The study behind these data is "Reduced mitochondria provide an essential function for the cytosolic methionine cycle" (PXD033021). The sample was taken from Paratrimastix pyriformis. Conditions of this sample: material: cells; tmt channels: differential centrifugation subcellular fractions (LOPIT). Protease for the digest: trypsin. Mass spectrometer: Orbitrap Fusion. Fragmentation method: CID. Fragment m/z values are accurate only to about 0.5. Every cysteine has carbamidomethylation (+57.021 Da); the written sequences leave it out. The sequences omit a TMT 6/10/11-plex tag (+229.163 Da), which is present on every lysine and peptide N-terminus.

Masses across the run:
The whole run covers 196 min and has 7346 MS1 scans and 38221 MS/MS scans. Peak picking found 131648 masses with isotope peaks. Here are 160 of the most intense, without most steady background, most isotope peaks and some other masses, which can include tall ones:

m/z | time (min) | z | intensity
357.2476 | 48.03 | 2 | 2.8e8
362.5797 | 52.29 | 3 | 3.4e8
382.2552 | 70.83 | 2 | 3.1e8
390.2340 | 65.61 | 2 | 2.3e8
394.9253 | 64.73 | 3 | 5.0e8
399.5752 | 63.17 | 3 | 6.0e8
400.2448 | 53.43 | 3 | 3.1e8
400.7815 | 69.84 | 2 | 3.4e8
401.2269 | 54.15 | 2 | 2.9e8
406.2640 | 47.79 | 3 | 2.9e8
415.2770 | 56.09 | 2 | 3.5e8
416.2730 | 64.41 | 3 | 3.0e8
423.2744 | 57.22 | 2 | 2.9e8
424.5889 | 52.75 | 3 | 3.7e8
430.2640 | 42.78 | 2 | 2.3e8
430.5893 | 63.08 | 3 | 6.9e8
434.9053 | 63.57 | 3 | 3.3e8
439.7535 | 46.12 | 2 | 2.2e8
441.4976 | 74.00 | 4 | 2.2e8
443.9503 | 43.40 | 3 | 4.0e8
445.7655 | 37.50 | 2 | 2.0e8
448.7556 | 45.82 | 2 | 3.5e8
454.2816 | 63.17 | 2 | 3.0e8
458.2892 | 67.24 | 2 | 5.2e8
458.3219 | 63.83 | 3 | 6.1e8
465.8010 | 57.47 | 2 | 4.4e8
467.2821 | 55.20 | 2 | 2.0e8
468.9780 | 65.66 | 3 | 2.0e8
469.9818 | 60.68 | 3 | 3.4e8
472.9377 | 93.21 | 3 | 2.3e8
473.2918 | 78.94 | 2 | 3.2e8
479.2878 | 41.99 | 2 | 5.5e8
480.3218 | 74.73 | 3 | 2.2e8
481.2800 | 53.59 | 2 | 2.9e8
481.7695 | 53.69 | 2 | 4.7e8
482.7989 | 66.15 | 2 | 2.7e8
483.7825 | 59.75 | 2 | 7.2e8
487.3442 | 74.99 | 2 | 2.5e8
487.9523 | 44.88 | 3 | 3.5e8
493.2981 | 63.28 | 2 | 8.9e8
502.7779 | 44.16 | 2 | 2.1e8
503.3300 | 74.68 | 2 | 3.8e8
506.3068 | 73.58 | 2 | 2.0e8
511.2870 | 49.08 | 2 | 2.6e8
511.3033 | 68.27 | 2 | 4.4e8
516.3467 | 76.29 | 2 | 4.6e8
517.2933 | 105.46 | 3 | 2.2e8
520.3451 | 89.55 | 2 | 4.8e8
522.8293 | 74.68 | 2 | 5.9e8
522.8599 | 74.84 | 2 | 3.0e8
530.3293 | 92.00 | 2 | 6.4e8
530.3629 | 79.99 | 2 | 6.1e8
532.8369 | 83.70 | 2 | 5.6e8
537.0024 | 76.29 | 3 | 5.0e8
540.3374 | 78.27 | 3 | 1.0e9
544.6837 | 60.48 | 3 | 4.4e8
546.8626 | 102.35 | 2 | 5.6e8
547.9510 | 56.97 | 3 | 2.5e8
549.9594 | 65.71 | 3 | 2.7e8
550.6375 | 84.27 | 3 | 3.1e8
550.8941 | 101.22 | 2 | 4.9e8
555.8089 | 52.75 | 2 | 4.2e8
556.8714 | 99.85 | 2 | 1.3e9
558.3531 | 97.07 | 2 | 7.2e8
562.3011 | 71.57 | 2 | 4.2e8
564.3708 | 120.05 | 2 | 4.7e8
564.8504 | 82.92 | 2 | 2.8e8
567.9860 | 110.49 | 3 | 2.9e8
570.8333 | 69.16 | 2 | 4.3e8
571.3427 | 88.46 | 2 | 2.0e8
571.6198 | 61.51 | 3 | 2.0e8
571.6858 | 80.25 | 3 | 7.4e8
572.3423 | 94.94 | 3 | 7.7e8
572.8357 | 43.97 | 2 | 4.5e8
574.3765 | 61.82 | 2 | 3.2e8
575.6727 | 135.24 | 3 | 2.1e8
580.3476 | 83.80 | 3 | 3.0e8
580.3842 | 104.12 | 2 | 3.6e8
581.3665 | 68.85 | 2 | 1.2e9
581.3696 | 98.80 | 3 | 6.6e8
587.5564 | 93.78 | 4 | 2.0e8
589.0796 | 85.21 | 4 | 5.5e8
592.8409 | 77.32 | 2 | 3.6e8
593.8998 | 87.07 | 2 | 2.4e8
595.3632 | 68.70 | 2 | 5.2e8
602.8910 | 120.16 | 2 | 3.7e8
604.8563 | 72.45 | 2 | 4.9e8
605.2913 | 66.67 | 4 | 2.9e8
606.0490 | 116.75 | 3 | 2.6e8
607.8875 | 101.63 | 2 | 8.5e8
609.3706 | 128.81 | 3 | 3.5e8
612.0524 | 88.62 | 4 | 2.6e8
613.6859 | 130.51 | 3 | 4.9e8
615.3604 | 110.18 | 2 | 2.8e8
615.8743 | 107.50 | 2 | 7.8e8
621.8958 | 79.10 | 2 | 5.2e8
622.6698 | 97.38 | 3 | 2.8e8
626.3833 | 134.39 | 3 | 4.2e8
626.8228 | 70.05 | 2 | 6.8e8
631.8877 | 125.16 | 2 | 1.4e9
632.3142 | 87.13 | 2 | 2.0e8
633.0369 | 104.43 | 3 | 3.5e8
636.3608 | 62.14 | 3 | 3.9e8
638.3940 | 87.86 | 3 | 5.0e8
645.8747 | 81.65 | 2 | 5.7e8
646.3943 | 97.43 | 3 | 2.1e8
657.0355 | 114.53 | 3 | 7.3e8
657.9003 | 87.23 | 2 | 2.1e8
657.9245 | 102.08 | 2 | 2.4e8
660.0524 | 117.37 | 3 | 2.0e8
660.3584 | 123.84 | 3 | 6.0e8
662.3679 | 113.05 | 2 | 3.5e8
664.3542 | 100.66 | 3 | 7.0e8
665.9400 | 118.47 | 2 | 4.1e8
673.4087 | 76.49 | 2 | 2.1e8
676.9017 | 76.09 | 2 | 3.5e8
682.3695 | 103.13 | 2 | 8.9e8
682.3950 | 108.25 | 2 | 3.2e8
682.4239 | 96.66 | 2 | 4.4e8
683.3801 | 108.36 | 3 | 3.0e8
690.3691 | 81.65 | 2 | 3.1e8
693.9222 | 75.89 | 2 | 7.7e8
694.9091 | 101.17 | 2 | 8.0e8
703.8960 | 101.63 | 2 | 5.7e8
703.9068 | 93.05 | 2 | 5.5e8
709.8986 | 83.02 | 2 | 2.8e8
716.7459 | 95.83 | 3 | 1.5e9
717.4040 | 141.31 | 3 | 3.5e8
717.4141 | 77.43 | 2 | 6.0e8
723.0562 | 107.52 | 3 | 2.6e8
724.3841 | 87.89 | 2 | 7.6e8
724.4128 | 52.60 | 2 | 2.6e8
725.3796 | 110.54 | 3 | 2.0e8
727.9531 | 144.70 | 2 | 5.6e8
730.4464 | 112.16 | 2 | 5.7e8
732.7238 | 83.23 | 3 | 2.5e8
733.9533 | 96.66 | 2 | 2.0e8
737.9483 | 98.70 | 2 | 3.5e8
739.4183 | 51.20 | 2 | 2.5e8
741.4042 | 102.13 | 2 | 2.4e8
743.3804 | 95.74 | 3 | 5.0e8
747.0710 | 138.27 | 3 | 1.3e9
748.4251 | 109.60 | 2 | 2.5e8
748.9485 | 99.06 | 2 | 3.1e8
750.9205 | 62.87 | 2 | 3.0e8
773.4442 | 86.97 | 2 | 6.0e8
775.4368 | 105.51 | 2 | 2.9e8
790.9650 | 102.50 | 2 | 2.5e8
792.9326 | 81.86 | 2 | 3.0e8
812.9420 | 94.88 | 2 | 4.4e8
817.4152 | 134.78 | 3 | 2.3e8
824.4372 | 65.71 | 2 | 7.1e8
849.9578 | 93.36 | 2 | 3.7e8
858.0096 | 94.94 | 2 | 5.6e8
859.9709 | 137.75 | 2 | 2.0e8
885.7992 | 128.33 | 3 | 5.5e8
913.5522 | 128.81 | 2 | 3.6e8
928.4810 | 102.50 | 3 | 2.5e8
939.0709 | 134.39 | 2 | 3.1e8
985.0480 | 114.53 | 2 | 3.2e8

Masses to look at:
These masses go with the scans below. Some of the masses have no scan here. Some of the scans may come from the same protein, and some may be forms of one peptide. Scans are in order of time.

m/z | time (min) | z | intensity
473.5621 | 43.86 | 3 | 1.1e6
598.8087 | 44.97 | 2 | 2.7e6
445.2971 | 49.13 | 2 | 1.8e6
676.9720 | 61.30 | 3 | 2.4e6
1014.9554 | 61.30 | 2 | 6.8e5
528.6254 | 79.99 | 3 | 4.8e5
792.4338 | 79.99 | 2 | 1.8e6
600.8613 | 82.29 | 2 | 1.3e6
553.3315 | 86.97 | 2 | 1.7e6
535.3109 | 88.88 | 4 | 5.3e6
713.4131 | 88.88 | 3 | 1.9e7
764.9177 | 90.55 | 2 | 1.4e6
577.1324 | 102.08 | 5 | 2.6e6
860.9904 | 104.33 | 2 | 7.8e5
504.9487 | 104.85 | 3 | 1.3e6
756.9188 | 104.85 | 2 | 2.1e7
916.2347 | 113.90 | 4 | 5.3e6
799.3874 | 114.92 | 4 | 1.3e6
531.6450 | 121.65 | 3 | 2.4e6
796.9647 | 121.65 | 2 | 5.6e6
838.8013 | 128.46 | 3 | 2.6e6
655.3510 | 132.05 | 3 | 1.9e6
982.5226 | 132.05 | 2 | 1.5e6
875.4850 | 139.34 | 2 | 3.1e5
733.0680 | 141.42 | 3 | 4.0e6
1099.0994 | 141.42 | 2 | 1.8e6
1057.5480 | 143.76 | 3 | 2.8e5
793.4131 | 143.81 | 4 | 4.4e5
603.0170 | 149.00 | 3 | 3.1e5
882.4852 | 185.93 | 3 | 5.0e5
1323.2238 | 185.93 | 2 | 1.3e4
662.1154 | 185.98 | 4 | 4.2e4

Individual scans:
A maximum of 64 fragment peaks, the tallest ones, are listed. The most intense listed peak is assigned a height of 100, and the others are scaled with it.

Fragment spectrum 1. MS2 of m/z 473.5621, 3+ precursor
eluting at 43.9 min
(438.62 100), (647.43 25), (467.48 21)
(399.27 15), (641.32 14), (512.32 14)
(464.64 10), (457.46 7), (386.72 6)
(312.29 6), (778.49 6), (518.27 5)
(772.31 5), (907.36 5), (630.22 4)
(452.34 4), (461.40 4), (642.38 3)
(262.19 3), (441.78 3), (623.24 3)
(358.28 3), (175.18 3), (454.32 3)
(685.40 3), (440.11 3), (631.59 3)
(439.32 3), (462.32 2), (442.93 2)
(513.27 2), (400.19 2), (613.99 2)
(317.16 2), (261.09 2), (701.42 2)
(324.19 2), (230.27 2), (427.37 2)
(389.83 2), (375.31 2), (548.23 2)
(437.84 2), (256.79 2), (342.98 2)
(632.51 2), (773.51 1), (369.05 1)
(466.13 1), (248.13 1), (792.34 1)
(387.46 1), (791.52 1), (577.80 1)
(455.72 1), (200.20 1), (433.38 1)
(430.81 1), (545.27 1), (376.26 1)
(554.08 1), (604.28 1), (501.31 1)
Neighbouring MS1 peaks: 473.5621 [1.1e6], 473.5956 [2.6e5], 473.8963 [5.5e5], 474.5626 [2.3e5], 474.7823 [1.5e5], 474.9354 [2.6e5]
Best candidate: GACEMELSHR
Confidence in the match: 99%
Lower-ranked matches: none
Protein: CCT-theta (PAPYR_2880, A0ABQ8UNA1)
Labelled peaks:
- 647.43: b4
- 467.48: prec-H2O+++
- 399.27: y3
- 641.32: y5
- 512.32: y4
- 386.72: y6++
- 778.49: b5
- 518.27: b3
- 772.31: y6
- 907.36: b6
- 642.38: y5 13C
- 358.28: b2
- 175.18: y1
- 454.32: b6++
- 513.27: y4 13C
- 400.19: y3 13C
- 773.51: y6 13C

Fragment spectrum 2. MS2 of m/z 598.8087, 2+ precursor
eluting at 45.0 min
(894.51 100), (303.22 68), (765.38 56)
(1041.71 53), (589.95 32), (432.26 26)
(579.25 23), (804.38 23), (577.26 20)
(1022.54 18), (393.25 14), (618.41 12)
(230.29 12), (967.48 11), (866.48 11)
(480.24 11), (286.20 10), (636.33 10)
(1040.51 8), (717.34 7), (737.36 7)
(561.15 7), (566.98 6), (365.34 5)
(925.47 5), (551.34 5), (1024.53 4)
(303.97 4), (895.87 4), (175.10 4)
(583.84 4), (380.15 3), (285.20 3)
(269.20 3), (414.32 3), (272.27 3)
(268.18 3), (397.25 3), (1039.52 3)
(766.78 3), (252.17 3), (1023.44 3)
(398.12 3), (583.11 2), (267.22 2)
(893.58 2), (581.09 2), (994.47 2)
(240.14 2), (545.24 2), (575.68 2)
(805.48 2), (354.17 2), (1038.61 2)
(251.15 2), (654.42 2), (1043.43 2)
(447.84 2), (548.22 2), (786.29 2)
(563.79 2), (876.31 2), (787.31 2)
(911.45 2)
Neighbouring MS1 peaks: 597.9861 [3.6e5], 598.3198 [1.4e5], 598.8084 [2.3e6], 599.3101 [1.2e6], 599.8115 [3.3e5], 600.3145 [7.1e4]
Best candidate: YSVGEEQR
Confidence in the match: 99%
Lower-ranked matches: none
Protein: CCT-theta (PAPYR_2880, A0ABQ8UNA1)
Labelled peaks:
- 894.51: b6
- 303.22: y2
- 765.38: b5
- 589.95: prec-H2O++
- 432.26: y3
- 579.25: b3
- 804.38: y7
- 1022.54: b7
- 393.25: b1
- 618.41: y5 or b4-H2O
- 866.48: a6
- 480.24: b2
- 286.20: y2-NH3
- 636.33: b4
- 717.34: y6
- 737.36: a5
- 365.34: a1
- 551.34: a3
- 175.10: y1
- 285.20: y2-H2O
- 1023.44: b7 13C
- 805.48: y7 13C

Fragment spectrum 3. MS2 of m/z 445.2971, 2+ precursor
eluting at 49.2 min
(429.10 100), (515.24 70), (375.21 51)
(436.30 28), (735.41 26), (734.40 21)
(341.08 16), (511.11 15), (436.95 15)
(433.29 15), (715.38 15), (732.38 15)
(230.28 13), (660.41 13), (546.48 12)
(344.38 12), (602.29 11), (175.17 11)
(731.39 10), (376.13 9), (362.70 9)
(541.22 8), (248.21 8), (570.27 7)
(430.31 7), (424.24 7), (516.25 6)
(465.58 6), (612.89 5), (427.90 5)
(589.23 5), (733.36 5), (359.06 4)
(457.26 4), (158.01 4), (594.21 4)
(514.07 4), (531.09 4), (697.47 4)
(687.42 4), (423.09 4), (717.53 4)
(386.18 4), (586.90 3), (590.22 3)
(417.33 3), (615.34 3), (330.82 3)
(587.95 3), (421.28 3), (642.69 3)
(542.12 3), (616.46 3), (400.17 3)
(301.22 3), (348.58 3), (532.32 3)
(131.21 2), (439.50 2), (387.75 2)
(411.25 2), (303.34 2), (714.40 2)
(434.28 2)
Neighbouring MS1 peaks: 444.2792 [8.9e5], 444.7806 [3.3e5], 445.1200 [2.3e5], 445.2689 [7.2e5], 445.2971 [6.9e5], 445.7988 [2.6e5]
Best candidate: none found

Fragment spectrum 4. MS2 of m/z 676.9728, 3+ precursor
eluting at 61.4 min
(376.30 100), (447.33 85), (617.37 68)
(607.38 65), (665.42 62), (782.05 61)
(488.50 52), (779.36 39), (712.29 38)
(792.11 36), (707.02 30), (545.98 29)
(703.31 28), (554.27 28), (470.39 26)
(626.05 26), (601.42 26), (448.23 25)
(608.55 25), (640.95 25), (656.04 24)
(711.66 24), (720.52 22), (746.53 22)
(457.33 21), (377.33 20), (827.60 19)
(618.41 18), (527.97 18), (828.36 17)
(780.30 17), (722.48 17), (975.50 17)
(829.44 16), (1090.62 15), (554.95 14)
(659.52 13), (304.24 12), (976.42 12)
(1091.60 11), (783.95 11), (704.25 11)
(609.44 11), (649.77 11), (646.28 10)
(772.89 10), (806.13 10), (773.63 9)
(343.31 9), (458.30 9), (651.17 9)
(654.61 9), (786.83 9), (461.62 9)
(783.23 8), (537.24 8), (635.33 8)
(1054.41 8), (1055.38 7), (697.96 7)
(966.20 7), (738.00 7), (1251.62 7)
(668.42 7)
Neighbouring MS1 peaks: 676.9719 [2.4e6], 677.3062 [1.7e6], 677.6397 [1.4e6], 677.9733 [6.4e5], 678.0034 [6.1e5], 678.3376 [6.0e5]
Best candidate: INCPNM(+15.99)DCGDCAK
Confidence in the match: 99%
Lower-ranked matches: none
Protein: ADP-ribosylation factor 1 (PAPYR_8108, A0ABQ8UBF6)
Labelled peaks:
- 376.30: y1
- 447.33: y2
- 617.37: b3
- 607.38: y3
- 488.50: b6++
- 779.36: y5
- 792.11: b11++
- 707.02: y10++
- 545.98: b7++
- 470.39: y6++
- 626.05: b8++
- 601.42: y8++
- 448.23: y2 13C
- 608.55: y3 13C
- 457.33: b2
- 377.33: y1 13C
- 827.60: b12++
- 618.41: b3 13C
- 527.97: y7++
- 780.30: y5 13C
- 722.48: y4
- 975.50: b6
- 1090.62: b7
- 304.24: y3++
- 976.42: b6 13C
- 1091.60: b7 13C
- 343.31: b1
- 654.61: b9++
- 786.83: y11++
- 1054.41: y7
- 697.96: y10-H2O++

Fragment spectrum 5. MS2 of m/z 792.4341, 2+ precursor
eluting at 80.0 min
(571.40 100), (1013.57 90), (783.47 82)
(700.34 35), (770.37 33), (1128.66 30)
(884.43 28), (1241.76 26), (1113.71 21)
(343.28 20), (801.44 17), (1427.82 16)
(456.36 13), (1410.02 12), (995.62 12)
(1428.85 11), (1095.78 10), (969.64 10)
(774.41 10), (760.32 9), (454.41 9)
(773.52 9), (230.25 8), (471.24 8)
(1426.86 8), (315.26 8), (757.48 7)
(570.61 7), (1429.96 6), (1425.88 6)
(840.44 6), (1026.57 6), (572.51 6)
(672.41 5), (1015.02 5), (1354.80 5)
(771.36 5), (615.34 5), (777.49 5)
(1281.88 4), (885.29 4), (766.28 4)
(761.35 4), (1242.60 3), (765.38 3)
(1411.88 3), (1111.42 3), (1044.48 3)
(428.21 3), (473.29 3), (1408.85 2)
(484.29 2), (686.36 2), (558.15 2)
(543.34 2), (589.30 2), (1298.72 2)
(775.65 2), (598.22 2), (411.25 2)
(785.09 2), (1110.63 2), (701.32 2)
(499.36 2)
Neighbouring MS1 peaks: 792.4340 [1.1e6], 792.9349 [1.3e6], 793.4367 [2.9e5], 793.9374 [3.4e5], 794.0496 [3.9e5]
Best candidate: LLDETPAGSPAQR
Confidence in the match: 99%
Lower-ranked matches: none
Protein: ALG-2 interacting protein X (PAPYR_5852, A0ABQ8UGS3)
Labelled peaks:
- 571.40: b3
- 1013.57: y10
- 700.34: b4
- 1128.66: y11
- 884.43: y9
- 1241.76: y12
- 1113.71: b9
- 343.28: b1
- 801.44: b5
- 456.36: b2
- 1410.02: b12
- 995.62: y10-H2O
- 1095.78: b9-H2O
- 969.64: b7
- 454.41: y4-NH3
- 773.52: a5
- 471.24: y4
- 315.26: a1
- 1026.57: b8
- 572.51: b3 13C
- 672.41: a4
- 615.34: y6
- 1281.88: b11
- 885.29: y9 13C
- 766.28: y8-NH3
- 1242.60: y12 13C
- 765.38: y8-H2O
- 1111.42: y11-NH3
- 686.36: y7
- 558.15: y5
- 543.34: a3
- 1110.63: y11-H2O
- 701.32: b4 13C

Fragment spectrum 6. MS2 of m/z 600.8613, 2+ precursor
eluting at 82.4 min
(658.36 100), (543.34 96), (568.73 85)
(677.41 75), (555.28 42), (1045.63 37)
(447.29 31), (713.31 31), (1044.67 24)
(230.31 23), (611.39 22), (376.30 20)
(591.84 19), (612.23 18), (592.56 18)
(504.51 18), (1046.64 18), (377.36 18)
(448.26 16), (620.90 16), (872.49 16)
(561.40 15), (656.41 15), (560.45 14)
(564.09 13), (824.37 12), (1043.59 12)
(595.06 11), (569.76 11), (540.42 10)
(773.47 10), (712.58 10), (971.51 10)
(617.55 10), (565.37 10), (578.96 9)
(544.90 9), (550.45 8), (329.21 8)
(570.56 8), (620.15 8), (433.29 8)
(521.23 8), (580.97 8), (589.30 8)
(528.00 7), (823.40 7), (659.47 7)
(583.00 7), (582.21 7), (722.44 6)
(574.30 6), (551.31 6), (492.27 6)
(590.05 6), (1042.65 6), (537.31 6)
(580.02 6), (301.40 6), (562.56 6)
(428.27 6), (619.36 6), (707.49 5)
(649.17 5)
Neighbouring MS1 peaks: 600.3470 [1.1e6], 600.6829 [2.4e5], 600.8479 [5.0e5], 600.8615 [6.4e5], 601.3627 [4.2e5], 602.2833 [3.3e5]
Best candidate: VVDIPTATR
Confidence in the match: 98%
Lower-ranked matches: none
Protein: CCT-theta (PAPYR_2880, A0ABQ8UNA1)
Labelled peaks:
- 658.36: y6
- 543.34: b3
- 591.84: prec-H2O++
- 448.26: y4
- 872.49: y8
- 656.41: b4
- 773.47: y7
- 329.21: b1
- 659.47: y6 13C
- 428.27: b2

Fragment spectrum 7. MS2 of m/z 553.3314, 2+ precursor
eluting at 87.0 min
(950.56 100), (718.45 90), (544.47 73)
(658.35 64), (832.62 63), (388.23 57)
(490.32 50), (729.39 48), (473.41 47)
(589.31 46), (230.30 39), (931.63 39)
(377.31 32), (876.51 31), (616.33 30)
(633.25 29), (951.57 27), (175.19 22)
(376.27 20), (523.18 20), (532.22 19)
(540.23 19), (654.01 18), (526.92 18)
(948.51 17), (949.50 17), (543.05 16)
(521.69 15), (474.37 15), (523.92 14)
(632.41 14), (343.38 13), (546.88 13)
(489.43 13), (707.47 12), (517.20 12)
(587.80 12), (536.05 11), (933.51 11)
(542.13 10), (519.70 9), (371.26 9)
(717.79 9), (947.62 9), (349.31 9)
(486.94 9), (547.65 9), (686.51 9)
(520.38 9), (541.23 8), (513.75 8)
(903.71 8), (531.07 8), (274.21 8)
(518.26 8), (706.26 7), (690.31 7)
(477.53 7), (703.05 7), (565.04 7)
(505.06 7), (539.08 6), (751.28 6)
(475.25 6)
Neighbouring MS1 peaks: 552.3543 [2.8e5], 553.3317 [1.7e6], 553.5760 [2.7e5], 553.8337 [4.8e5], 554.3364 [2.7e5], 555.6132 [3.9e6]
Best candidate: FLVENVR
Confidence in the match: 90%
Lower-ranked matches: none
Protein: CCT-theta (PAPYR_2880, A0ABQ8UNA1)
Labelled peaks:
- 718.45: b4
- 544.47: prec-H2O++
- 832.62: b5
- 388.23: y3
- 490.32: b2
- 729.39: y6
- 589.31: b3
- 931.63: b6
- 377.31: b1
- 616.33: y5
- 175.19: y1
- 517.20: y4
- 371.26: y3-NH3
- 349.31: a1
- 274.21: y2

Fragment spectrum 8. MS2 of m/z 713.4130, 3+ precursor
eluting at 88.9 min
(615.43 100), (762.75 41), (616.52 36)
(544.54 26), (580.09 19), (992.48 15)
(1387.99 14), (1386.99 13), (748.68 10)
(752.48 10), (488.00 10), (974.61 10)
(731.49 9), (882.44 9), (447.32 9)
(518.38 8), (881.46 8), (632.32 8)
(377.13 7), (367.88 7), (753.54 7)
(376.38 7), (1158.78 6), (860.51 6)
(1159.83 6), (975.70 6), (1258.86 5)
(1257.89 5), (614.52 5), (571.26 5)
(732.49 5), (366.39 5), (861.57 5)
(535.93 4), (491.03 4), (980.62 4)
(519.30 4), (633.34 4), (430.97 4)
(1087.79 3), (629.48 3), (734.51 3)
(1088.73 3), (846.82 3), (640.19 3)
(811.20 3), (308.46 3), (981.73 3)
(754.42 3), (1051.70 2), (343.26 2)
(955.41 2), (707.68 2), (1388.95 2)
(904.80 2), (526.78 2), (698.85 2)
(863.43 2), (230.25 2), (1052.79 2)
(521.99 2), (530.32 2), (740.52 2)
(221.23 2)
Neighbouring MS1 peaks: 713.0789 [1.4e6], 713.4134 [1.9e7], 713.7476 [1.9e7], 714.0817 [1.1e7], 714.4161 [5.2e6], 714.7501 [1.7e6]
Best candidate: TSTIVENLAVEHPAAK
Confidence in the match: 99%
Lower-ranked matches: none
Protein: CCT-theta (PAPYR_2880, A0ABQ8UNA1)
Labelled peaks:
- 615.43: y4
- 762.75: b12++
- 616.52: y4 13C
- 544.54: b8++
- 580.09: b9++
- 1387.99: b11 13C
- 1386.99: b11
- 752.48: y5
- 488.00: b7++
- 974.61: b7
- 731.49: b5
- 882.44: b15++
- 447.32: y2
- 518.38: y3
- 881.46: y6
- 632.32: b4
- 376.38: y1
- 1158.78: b9
- 860.51: b6
- 975.70: b7 13C
- 1257.89: b10
- 732.49: b5 13C
- 980.62: y7
- 633.34: b4 13C
- 1087.79: b8
- 629.48: b10++
- 734.51: y5-H2O
- 640.19: y10++
- 811.20: b13++
- 981.73: y7 13C
- 1051.70: y8
- 904.80: y15++
- 1052.79: y8 13C

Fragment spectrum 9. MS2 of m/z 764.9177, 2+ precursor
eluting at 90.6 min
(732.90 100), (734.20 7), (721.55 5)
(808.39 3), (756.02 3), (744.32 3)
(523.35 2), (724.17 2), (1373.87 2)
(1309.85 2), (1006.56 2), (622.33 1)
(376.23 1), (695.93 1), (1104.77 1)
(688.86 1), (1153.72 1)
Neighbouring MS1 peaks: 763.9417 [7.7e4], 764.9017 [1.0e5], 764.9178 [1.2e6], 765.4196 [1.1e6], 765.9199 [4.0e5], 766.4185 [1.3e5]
Best candidate: M(+15.99)MGQDVVFK
Confidence in the match: 65%
Lower-ranked matches: MM(+15.99)GQDVVFK 25%
Protein: CCT-theta (PAPYR_2880, A0ABQ8UNA1)
Labelled peaks (best match):
- 721.55: y4
- 808.39: b5
- 756.02: prec-H2O++
- 523.35: y2
- 1006.56: b7
- 376.23: y1

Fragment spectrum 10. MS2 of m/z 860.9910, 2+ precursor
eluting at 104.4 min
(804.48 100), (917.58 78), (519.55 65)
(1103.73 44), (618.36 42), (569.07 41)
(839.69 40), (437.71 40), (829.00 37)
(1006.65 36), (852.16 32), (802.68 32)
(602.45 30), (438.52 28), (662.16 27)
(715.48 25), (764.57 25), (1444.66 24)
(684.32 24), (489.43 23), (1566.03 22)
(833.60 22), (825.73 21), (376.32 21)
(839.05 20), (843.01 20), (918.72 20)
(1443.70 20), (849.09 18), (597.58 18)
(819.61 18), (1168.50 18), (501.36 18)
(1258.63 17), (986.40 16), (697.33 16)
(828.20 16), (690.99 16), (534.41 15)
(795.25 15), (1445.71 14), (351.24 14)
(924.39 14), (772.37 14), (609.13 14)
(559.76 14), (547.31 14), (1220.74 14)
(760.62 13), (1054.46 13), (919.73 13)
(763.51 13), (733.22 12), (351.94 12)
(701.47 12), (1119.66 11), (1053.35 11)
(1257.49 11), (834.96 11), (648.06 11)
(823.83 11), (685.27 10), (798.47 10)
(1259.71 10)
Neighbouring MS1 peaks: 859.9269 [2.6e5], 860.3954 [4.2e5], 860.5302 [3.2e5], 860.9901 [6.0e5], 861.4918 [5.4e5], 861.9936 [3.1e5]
Best candidate: GTITISN(+0.98)ADELK
Confidence in the match: 99%
Lower-ranked matches: none
Protein: CCT-theta (PAPYR_2880, A0ABQ8UNA1)
Labelled peaks:
- 804.48: y5
- 917.58: b7
- 1103.73: b9
- 618.36: y3
- 1006.65: y7
- 852.16: prec-H2O++
- 802.68: b6
- 602.45: b4
- 715.48: b5
- 489.43: y2
- 376.32: y1
- 918.72: b7 13C
- 501.36: b3
- 1220.74: y9
- 1119.66: y8

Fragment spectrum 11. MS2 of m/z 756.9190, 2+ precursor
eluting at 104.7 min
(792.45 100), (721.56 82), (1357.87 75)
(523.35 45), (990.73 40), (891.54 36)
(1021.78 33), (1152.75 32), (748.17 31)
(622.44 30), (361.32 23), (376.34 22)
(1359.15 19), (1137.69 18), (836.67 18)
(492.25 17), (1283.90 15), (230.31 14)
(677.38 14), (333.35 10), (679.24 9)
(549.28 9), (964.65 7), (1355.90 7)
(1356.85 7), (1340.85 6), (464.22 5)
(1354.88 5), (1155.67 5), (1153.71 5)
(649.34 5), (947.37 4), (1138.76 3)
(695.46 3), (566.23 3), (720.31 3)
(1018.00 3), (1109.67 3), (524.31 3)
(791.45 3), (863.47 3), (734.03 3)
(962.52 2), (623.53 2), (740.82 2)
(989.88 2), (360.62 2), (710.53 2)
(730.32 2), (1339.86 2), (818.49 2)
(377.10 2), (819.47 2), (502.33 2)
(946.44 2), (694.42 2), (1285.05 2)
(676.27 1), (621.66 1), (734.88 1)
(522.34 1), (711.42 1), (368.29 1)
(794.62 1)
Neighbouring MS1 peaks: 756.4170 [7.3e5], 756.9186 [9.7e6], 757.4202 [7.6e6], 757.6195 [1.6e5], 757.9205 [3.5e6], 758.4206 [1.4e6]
Best candidate: MMGQDVVFK
Confidence in the match: 99%
Lower-ranked matches: none
Protein: CCT-theta (PAPYR_2880, A0ABQ8UNA1)
Labelled peaks:
- 792.45: b5
- 721.56: y4
- 523.35: y2
- 990.73: b7
- 891.54: b6
- 1021.78: y7
- 1152.75: y8
- 748.17: prec-H2O++
- 622.44: y3
- 361.32: b1
- 376.34: y1
- 1137.69: b8
- 836.67: y5
- 492.25: b2
- 677.38: b4
- 333.35: a1
- 549.28: b3
- 964.65: y6
- 464.22: a2
- 1153.71: y8 13C
- 649.34: a4
- 1138.76: b8 13C
- 1109.67: a8
- 524.31: y2 13C
- 863.47: a6
- 962.52: a7
- 623.53: y3 13C

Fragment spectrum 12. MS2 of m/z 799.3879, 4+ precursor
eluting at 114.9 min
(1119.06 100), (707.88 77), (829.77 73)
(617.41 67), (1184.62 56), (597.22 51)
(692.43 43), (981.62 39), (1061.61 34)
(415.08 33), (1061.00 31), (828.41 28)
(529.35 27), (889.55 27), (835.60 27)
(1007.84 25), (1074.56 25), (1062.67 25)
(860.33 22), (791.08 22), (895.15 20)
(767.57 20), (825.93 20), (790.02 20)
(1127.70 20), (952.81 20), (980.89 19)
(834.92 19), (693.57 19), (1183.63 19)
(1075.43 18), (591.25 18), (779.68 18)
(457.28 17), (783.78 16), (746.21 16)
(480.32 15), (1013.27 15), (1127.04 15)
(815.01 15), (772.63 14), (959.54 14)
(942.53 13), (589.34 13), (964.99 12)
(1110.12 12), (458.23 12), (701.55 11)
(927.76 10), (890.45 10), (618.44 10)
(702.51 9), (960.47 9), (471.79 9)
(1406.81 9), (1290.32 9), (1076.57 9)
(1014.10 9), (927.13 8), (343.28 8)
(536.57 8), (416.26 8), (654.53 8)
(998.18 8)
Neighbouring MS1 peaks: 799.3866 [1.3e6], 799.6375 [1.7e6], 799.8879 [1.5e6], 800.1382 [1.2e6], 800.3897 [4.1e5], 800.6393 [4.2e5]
Compared with scan 4, this peptide measures about 1165.63 Da heavier. Shared peaks include scan 4's b1, b2 and b3.
Best candidate: INCPNMDCGDCAKEELHYLLQR
Confidence in the match: 99%
Lower-ranked matches: none
Protein: ADP-ribosylation factor 1 (PAPYR_8108, A0ABQ8UBF6)
Labelled peaks:
- 707.88: y15+++
- 617.41: b3
- 597.22: y12+++
- 692.43: y5
- 1061.00: y15++
- 828.41: b5
- 529.35: y4
- 1007.84: b21+++
- 1074.56: b7
- 860.33: y19+++
- 895.15: y12++
- 790.02: y17+++
- 952.81: y13++
- 693.57: y5 13C
- 1183.63: b16++ or y9-NH3
- 1075.43: b7 13C
- 779.68: y10++
- 457.28: b2
- 783.78: b11++ or y17-H2O+++
- 1127.04: b15++
- 815.01: y11++
- 959.54: b6
- 942.53: y7
- 589.34: a3
- 618.44: b3 13C
- 960.47: b6 13C
- 471.79: y7++
- 343.28: b1
- 536.57: y8++
- 654.53: y14+++
- 998.18: b13++

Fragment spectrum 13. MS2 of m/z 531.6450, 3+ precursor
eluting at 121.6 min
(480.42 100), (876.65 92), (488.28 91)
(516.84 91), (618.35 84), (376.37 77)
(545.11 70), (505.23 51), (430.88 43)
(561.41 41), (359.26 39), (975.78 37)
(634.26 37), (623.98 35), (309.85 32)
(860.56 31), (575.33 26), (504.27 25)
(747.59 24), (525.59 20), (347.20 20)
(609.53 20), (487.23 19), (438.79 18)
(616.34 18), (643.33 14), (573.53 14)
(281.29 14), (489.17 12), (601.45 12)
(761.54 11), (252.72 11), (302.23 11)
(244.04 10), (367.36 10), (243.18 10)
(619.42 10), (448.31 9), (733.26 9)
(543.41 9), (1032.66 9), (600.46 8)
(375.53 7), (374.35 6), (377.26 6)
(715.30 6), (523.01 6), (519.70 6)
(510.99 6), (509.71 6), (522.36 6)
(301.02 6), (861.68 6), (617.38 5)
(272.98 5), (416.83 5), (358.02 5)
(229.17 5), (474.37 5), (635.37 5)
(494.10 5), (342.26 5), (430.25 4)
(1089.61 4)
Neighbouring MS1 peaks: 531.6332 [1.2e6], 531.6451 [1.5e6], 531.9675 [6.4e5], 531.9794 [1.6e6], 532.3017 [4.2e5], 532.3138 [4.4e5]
Best candidate: FVVWDVGGQK
Confidence in the match: 99%
Lower-ranked matches: none
Protein: ADP-ribosylation factor 1 (PAPYR_8108, A0ABQ8UBF6)
Labelled peaks:
- 876.65: b5
- 488.28: b6++
- 516.84: b7++
- 618.35: y4
- 376.37: y1
- 545.11: b8++
- 561.41: y3
- 359.26: y5++
- 975.78: b6
- 309.85: y4++
- 575.33: b3
- 504.27: y2
- 438.79: b5++
- 281.29: y3++
- 601.45: y4-NH3
- 761.54: b4
- 252.72: y2++
- 619.42: y4 13C
- 448.31: a2
- 543.41: y3-H2O
- 1032.66: b7
- 509.71: y7++
- 416.83: y6++
- 1089.61: b8

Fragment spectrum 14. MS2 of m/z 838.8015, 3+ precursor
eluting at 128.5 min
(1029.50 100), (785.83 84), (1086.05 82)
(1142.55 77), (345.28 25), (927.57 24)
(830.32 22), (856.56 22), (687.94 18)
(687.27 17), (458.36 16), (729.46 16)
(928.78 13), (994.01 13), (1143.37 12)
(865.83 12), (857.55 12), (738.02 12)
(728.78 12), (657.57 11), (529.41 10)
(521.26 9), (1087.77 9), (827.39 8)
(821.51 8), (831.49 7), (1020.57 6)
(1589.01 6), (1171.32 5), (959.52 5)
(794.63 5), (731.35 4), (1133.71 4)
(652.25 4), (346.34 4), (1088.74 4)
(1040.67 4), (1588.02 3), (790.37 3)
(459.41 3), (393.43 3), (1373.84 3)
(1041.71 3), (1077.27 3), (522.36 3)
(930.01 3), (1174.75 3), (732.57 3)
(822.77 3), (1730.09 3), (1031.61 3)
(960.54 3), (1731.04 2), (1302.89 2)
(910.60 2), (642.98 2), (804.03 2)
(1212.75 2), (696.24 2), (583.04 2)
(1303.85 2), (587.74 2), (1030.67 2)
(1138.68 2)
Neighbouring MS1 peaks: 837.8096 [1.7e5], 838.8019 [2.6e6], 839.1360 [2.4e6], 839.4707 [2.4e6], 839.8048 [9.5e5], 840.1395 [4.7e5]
Best candidate: YQPLVEQSQATLAAQQAILGR
Confidence in the match: 99%
Lower-ranked matches: none
Protein: ALG-2 interacting protein X (PAPYR_5852, A0ABQ8UGS3)
Labelled peaks:
- 1029.50: b17++
- 785.83: b12-H2O++ or y7
- 1086.05: b18++
- 1142.55: b19++
- 345.28: y3
- 927.57: y9
- 830.32: b13++ or b5
- 856.56: y8
- 687.27: b10++
- 458.36: y4
- 994.01: b16++
- 865.83: b14++
- 857.55: y8 13C
- 738.02: b11++
- 657.57: y6
- 529.41: y5
- 521.26: b2
- 1087.77: b7
- 959.52: b6
- 794.63: b12++
- 731.35: b4
- 1088.74: b7 13C
- 1040.67: y10
- 1588.02: b12
- 459.41: y4 13C
- 1373.84: b10
- 1041.71: y10 13C
- 522.36: b2 13C
- 1174.75: b8
- 1730.09: b14
- 960.54: b6 13C
- 1731.04: b14 13C
- 1302.89: b9
- 910.60: y9-NH3
- 1212.75: y12
- 1303.85: b9 13C

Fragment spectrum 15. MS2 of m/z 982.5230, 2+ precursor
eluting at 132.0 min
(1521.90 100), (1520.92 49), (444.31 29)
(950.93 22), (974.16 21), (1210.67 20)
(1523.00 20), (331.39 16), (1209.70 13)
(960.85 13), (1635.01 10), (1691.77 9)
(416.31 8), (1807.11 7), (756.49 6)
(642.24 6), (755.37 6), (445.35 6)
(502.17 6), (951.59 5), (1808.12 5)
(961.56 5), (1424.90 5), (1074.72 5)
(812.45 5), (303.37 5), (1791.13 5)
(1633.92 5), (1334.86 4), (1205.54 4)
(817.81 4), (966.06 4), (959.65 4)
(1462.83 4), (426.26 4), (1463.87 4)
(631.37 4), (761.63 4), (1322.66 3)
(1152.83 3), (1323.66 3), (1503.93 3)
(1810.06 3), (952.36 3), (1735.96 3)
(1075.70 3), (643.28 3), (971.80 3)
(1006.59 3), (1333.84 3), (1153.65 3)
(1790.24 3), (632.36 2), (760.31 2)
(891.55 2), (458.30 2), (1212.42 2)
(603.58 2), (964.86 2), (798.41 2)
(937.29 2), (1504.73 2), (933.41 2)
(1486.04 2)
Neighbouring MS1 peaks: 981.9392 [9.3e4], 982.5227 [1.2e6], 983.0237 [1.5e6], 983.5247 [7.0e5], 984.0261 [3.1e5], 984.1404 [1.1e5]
Best candidate: TIPTIGFNMEEVEVR
Confidence in the match: 99%
Lower-ranked matches: none
Protein: ADP-ribosylation factor 1 (PAPYR_8108, A0ABQ8UBF6)
Labelled peaks:
- 1520.92: y13
- 444.31: b2
- 331.39: b1
- 1209.70: y10
- 416.31: a2
- 642.24: b4
- 755.37: b5
- 445.35: b2 13C
- 502.17: y4
- 812.45: b6
- 303.37: a1
- 1633.92: y14
- 959.65: b7
- 1462.83: b11
- 426.26: b2-H2O
- 1463.87: b11 13C
- 631.37: y5
- 1322.66: y11
- 1323.66: y11 13C
- 643.28: b4 13C
- 1333.84: b10
- 760.31: y6
- 891.55: y7

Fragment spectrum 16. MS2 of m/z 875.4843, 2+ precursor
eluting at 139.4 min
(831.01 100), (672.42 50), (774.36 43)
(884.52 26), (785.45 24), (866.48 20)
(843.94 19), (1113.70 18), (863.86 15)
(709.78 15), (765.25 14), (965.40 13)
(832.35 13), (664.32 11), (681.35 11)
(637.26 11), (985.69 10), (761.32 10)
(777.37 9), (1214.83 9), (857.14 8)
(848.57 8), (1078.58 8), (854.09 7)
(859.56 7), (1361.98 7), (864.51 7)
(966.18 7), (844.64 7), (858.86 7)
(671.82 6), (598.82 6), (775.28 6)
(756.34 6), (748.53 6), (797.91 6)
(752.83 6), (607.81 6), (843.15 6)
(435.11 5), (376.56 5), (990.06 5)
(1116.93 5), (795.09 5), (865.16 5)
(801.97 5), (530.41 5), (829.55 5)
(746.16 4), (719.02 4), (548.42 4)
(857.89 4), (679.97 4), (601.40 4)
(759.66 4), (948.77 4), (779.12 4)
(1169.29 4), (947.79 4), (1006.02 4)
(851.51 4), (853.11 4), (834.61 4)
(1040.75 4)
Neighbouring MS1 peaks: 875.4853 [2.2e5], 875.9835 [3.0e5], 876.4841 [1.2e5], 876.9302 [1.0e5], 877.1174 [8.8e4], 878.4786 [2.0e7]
Best candidate: TGANVIVTGATFGEIA
Confidence in the match: 90%
Lower-ranked matches: none
Protein: CCT-theta (PAPYR_2880, A0ABQ8UNA1)
Labelled peaks:
- 672.42: b5
- 884.52: b7
- 785.45: b6
- 1113.70: b10
- 765.25: y8
- 965.40: y10
- 637.26: y6
- 985.69: b8
- 1214.83: b11
- 1078.58: y11

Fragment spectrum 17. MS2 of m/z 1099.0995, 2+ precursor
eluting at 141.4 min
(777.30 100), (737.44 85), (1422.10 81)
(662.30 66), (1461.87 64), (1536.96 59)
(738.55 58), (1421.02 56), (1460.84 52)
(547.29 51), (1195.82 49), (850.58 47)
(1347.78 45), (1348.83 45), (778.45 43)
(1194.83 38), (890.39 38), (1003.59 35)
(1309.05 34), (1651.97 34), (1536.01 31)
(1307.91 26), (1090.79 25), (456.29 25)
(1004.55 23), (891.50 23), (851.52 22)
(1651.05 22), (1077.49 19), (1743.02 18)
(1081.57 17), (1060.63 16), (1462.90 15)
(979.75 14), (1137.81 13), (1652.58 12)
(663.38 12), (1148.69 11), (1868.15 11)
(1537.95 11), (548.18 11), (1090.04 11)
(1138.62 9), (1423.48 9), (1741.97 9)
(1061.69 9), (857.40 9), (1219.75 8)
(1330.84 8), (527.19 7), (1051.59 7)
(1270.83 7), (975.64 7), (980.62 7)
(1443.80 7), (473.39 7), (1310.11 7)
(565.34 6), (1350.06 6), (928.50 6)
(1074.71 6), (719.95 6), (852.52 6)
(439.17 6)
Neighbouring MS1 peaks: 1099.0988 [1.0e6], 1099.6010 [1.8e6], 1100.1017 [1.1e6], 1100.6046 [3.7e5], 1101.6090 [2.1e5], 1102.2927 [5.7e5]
Best candidate: TTDDDILGSAEIPLAPIAR
Confidence in the match: 99%
Lower-ranked matches: none
Protein: C2 domain-containing protein (PAPYR_10211, A0ABQ8UBG2)
Labelled peaks:
- 777.30: b5
- 737.44: y7
- 662.30: b4
- 1421.02: y14
- 1460.84: b12
- 547.29: b3
- 850.58: y8
- 1347.78: b11
- 1348.83: b11 13C
- 778.45: b5 13C
- 1194.83: y12
- 890.39: b6
- 1003.59: b7
- 1536.01: y15
- 1307.91: y13
- 456.29: y4
- 1004.55: b7 13C
- 891.50: b6 13C
- 851.52: y8 13C
- 1651.05: y16
- 1060.63: b8
- 979.75: y9
- 1137.81: y11
- 663.38: b4 13C
- 548.18: b3 13C
- 1090.04: prec-H2O++
- 1138.62: y11 13C
- 1741.97: b15
- 1061.69: b8 13C
- 527.19: y5
- 975.64: a7
- 980.62: y9 13C
- 1443.80: b12-NH3
- 439.17: y4-NH3

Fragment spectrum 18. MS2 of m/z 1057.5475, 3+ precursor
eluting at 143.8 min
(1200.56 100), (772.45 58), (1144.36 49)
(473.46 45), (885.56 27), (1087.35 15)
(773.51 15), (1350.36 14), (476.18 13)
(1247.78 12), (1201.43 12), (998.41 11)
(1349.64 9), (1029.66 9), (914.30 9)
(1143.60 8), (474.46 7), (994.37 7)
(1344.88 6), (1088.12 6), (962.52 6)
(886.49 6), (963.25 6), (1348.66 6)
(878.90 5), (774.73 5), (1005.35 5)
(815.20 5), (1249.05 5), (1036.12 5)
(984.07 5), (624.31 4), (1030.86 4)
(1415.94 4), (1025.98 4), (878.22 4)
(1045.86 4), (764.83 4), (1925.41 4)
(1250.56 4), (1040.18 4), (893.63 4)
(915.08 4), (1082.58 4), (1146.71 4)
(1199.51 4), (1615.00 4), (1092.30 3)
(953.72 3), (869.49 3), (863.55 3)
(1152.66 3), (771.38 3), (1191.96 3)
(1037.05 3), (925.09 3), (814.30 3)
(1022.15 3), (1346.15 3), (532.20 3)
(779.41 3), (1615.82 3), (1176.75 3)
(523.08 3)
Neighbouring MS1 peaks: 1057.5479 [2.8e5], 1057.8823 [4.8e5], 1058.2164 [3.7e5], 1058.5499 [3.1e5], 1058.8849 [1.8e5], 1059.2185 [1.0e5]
Best candidate: MN(+0.98)GYEHTLAPLVAQACADILPSDPK
Confidence in the match: 90%
Lower-ranked matches: none
Protein: CCT-theta (PAPYR_2880, A0ABQ8UNA1)
Labelled peaks:
- 1200.56: b20++
- 772.45: y5 or y12++
- 473.46: y2
- 885.56: y6
- 1087.35: b18++
- 476.18: b2
- 1247.78: b9
- 998.41: y17++
- 1349.64: b23++
- 1029.66: b17++
- 914.30: y15++ or b15++
- 1143.60: b19++
- 474.46: y2 13C
- 994.37: b16++
- 962.52: b6
- 886.49: y6 13C
- 1249.05: b21++
- 1415.94: y11
- 1615.00: y13
- 1615.82: y13 13C
- 1176.75: b8

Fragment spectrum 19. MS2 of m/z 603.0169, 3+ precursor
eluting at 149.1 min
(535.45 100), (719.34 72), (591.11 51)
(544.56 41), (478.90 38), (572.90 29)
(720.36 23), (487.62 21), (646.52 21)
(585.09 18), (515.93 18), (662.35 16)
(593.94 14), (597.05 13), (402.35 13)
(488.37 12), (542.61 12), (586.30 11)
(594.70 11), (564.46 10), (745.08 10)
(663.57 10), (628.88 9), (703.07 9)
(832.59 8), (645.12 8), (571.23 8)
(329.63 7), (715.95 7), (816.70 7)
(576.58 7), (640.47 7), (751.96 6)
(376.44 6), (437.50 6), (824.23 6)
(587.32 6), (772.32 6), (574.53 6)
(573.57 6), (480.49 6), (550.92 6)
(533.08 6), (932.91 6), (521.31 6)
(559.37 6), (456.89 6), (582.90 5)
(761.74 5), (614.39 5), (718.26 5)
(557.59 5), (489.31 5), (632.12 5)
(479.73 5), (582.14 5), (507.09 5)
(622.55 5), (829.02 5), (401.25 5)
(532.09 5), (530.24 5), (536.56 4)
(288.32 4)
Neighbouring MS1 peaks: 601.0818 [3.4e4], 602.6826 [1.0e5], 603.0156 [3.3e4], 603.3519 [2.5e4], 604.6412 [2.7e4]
Best candidate: DLSSLQTIGFLNLR picked at isotope +1
Confidence in the match: 90%
Lower-ranked matches: none
Protein: C2 domain-containing protein (PAPYR_10211, A0ABQ8UBG2)
Labelled peaks:
- 535.45: b8-H2O++
- 719.34: y6
- 544.56: b8++
- 478.90: b7-H2O++
- 572.90: b9++
- 720.36: y6 13C
- 487.62: b7++
- 646.52: b10++
- 662.35: y5
- 402.35: y3
- 703.07: b11++
- 832.59: y7

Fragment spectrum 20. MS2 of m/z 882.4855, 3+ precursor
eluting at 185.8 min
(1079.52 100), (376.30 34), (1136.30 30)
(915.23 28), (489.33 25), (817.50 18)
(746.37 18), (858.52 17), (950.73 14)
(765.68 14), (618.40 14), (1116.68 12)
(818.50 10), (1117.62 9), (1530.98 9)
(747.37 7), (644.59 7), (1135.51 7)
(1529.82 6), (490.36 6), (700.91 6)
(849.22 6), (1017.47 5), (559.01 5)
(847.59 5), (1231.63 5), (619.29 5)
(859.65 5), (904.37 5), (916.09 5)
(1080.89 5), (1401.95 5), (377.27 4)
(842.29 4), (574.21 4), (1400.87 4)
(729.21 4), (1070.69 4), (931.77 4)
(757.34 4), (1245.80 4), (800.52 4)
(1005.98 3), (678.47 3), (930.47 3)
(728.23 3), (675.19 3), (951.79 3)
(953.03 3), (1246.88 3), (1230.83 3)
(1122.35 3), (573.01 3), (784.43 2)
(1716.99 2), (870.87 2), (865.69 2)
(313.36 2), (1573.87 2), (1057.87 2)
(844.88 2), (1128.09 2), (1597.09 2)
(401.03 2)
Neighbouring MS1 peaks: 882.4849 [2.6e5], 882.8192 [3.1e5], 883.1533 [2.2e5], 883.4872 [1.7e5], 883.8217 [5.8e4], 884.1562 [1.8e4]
Best candidate: CALTGDGLVNGLEWLAQELK
Confidence in the match: 99%
Lower-ranked matches: none
Protein: ADP-ribosylation factor 1 (PAPYR_8108, A0ABQ8UBF6)
Labelled peaks:
- 1079.52: b18++
- 376.30: y1
- 915.23: b15++
- 489.33: y2
- 817.50: y5
- 746.37: y4
- 858.52: b14++
- 950.73: b16++
- 765.68: y11++ or b13++
- 618.40: y3
- 1116.68: y7
- 818.50: y5 13C
- 1117.62: y7 13C
- 747.37: y4 13C
- 1135.51: b19++
- 490.36: y2 13C
- 700.91: b12++
- 1017.47: b8
- 619.29: y3 13C
- 904.37: b7
- 377.27: y1 13C
- 574.21: b3
- 1400.87: b12
- 1245.80: y8
- 800.52: y5-NH3
- 930.47: y6
- 1246.88: y8 13C

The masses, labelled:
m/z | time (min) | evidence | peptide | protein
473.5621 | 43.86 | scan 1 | GACEMELSHR | CCT-theta (A0ABQ8UNA1)
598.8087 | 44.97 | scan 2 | YSVGEEQR | CCT-theta (A0ABQ8UNA1)
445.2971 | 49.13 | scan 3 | unknown | -
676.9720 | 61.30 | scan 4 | INCPNM(+15.99)DCGDCAK | ADP-ribosylation factor 1 (A0ABQ8UBF6)
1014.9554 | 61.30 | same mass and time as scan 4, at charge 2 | INCPNM(+15.99)DCGDCAK | ADP-ribosylation factor 1 (A0ABQ8UBF6)
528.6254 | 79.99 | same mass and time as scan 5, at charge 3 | LLDETPAGSPAQR | ALG-2 interacting protein X (A0ABQ8UGS3)
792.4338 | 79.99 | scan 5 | LLDETPAGSPAQR | ALG-2 interacting protein X (A0ABQ8UGS3)
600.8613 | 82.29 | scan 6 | VVDIPTATR | CCT-theta (A0ABQ8UNA1)
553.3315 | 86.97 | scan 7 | FLVENVR | CCT-theta (A0ABQ8UNA1)
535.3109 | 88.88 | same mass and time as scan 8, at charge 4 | TSTIVENLAVEHPAAK | CCT-theta (A0ABQ8UNA1)
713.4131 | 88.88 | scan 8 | TSTIVENLAVEHPAAK | CCT-theta (A0ABQ8UNA1)
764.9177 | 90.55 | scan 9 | M(+15.99)MGQDVVFK (site uncertain) | CCT-theta (A0ABQ8UNA1)
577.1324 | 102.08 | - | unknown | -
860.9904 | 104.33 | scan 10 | GTITISN(+0.98)ADELK | CCT-theta (A0ABQ8UNA1)
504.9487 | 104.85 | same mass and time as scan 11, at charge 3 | MMGQDVVFK | CCT-theta (A0ABQ8UNA1)
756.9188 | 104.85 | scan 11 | MMGQDVVFK | CCT-theta (A0ABQ8UNA1)
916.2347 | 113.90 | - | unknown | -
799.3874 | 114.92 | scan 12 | INCPNMDCGDCAKEELHYLLQR | ADP-ribosylation factor 1 (A0ABQ8UBF6)
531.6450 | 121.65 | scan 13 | FVVWDVGGQK | ADP-ribosylation factor 1 (A0ABQ8UBF6)
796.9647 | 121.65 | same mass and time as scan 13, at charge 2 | FVVWDVGGQK | ADP-ribosylation factor 1 (A0ABQ8UBF6)
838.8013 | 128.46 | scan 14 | YQPLVEQSQATLAAQQAILGR | ALG-2 interacting protein X (A0ABQ8UGS3)
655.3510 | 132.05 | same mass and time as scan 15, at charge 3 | TIPTIGFNMEEVEVR | ADP-ribosylation factor 1 (A0ABQ8UBF6)
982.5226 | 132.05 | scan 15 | TIPTIGFNMEEVEVR | ADP-ribosylation factor 1 (A0ABQ8UBF6)
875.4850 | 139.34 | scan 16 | TGANVIVTGATFGEIA | CCT-theta (A0ABQ8UNA1)
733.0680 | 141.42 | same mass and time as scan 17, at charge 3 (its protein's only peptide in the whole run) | TTDDDILGSAEIPLAPIAR | C2 domain-containing protein (A0ABQ8UBG2) (rests on one peptide)
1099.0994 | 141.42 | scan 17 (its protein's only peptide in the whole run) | TTDDDILGSAEIPLAPIAR | C2 domain-containing protein (A0ABQ8UBG2) (rests on one peptide)
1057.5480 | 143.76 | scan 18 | MN(+0.98)GYEHTLAPLVAQACADILPSDPK | CCT-theta (A0ABQ8UNA1)
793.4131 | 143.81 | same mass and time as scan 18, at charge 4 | MN(+0.98)GYEHTLAPLVAQACADILPSDPK | CCT-theta (A0ABQ8UNA1)
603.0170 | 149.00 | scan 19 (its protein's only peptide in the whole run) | DLSSLQTIGFLNLR picked at isotope +1 | C2 domain-containing protein (A0ABQ8UBG2) (rests on one peptide)
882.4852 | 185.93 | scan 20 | CALTGDGLVNGLEWLAQELK | ADP-ribosylation factor 1 (A0ABQ8UBF6)
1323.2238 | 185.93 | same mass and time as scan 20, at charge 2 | CALTGDGLVNGLEWLAQELK | ADP-ribosylation factor 1 (A0ABQ8UBF6)
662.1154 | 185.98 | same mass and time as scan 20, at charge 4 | CALTGDGLVNGLEWLAQELK | ADP-ribosylation factor 1 (A0ABQ8UBF6)

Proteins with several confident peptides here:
- Scans 1, 2, 6, 7, 8, 9, 10, 11, 16 and 18: 9 peptides of CCT-theta (PAPYR_2880, A0ABQ8UNA1). These scans cover residues 11-19, 57-72, 142-150, 160-184, 186-192, 244-255, 257-264, 275-290 and 404-413 of its 535 residues.
- Scans 4, 12, 13, 15 and 20: 5 peptides of ADP-ribosylation factor 1 (PAPYR_8108, A0ABQ8UBF6). These scans cover residues 79-93, 97-106, 134-155 and 202-221 of its 225 residues.
- Scans 5 and 14: 2 peptides of ALG-2 interacting protein X (PAPYR_5852, A0ABQ8UGS3). These scans cover residues 523-535 and 597-617 of its 816 residues.
- Scans 17 and 19: 2 peptides of C2 domain-containing protein (PAPYR_10211, A0ABQ8UBG2). These scans cover residues 90-108 and 145-158 of its 244 residues.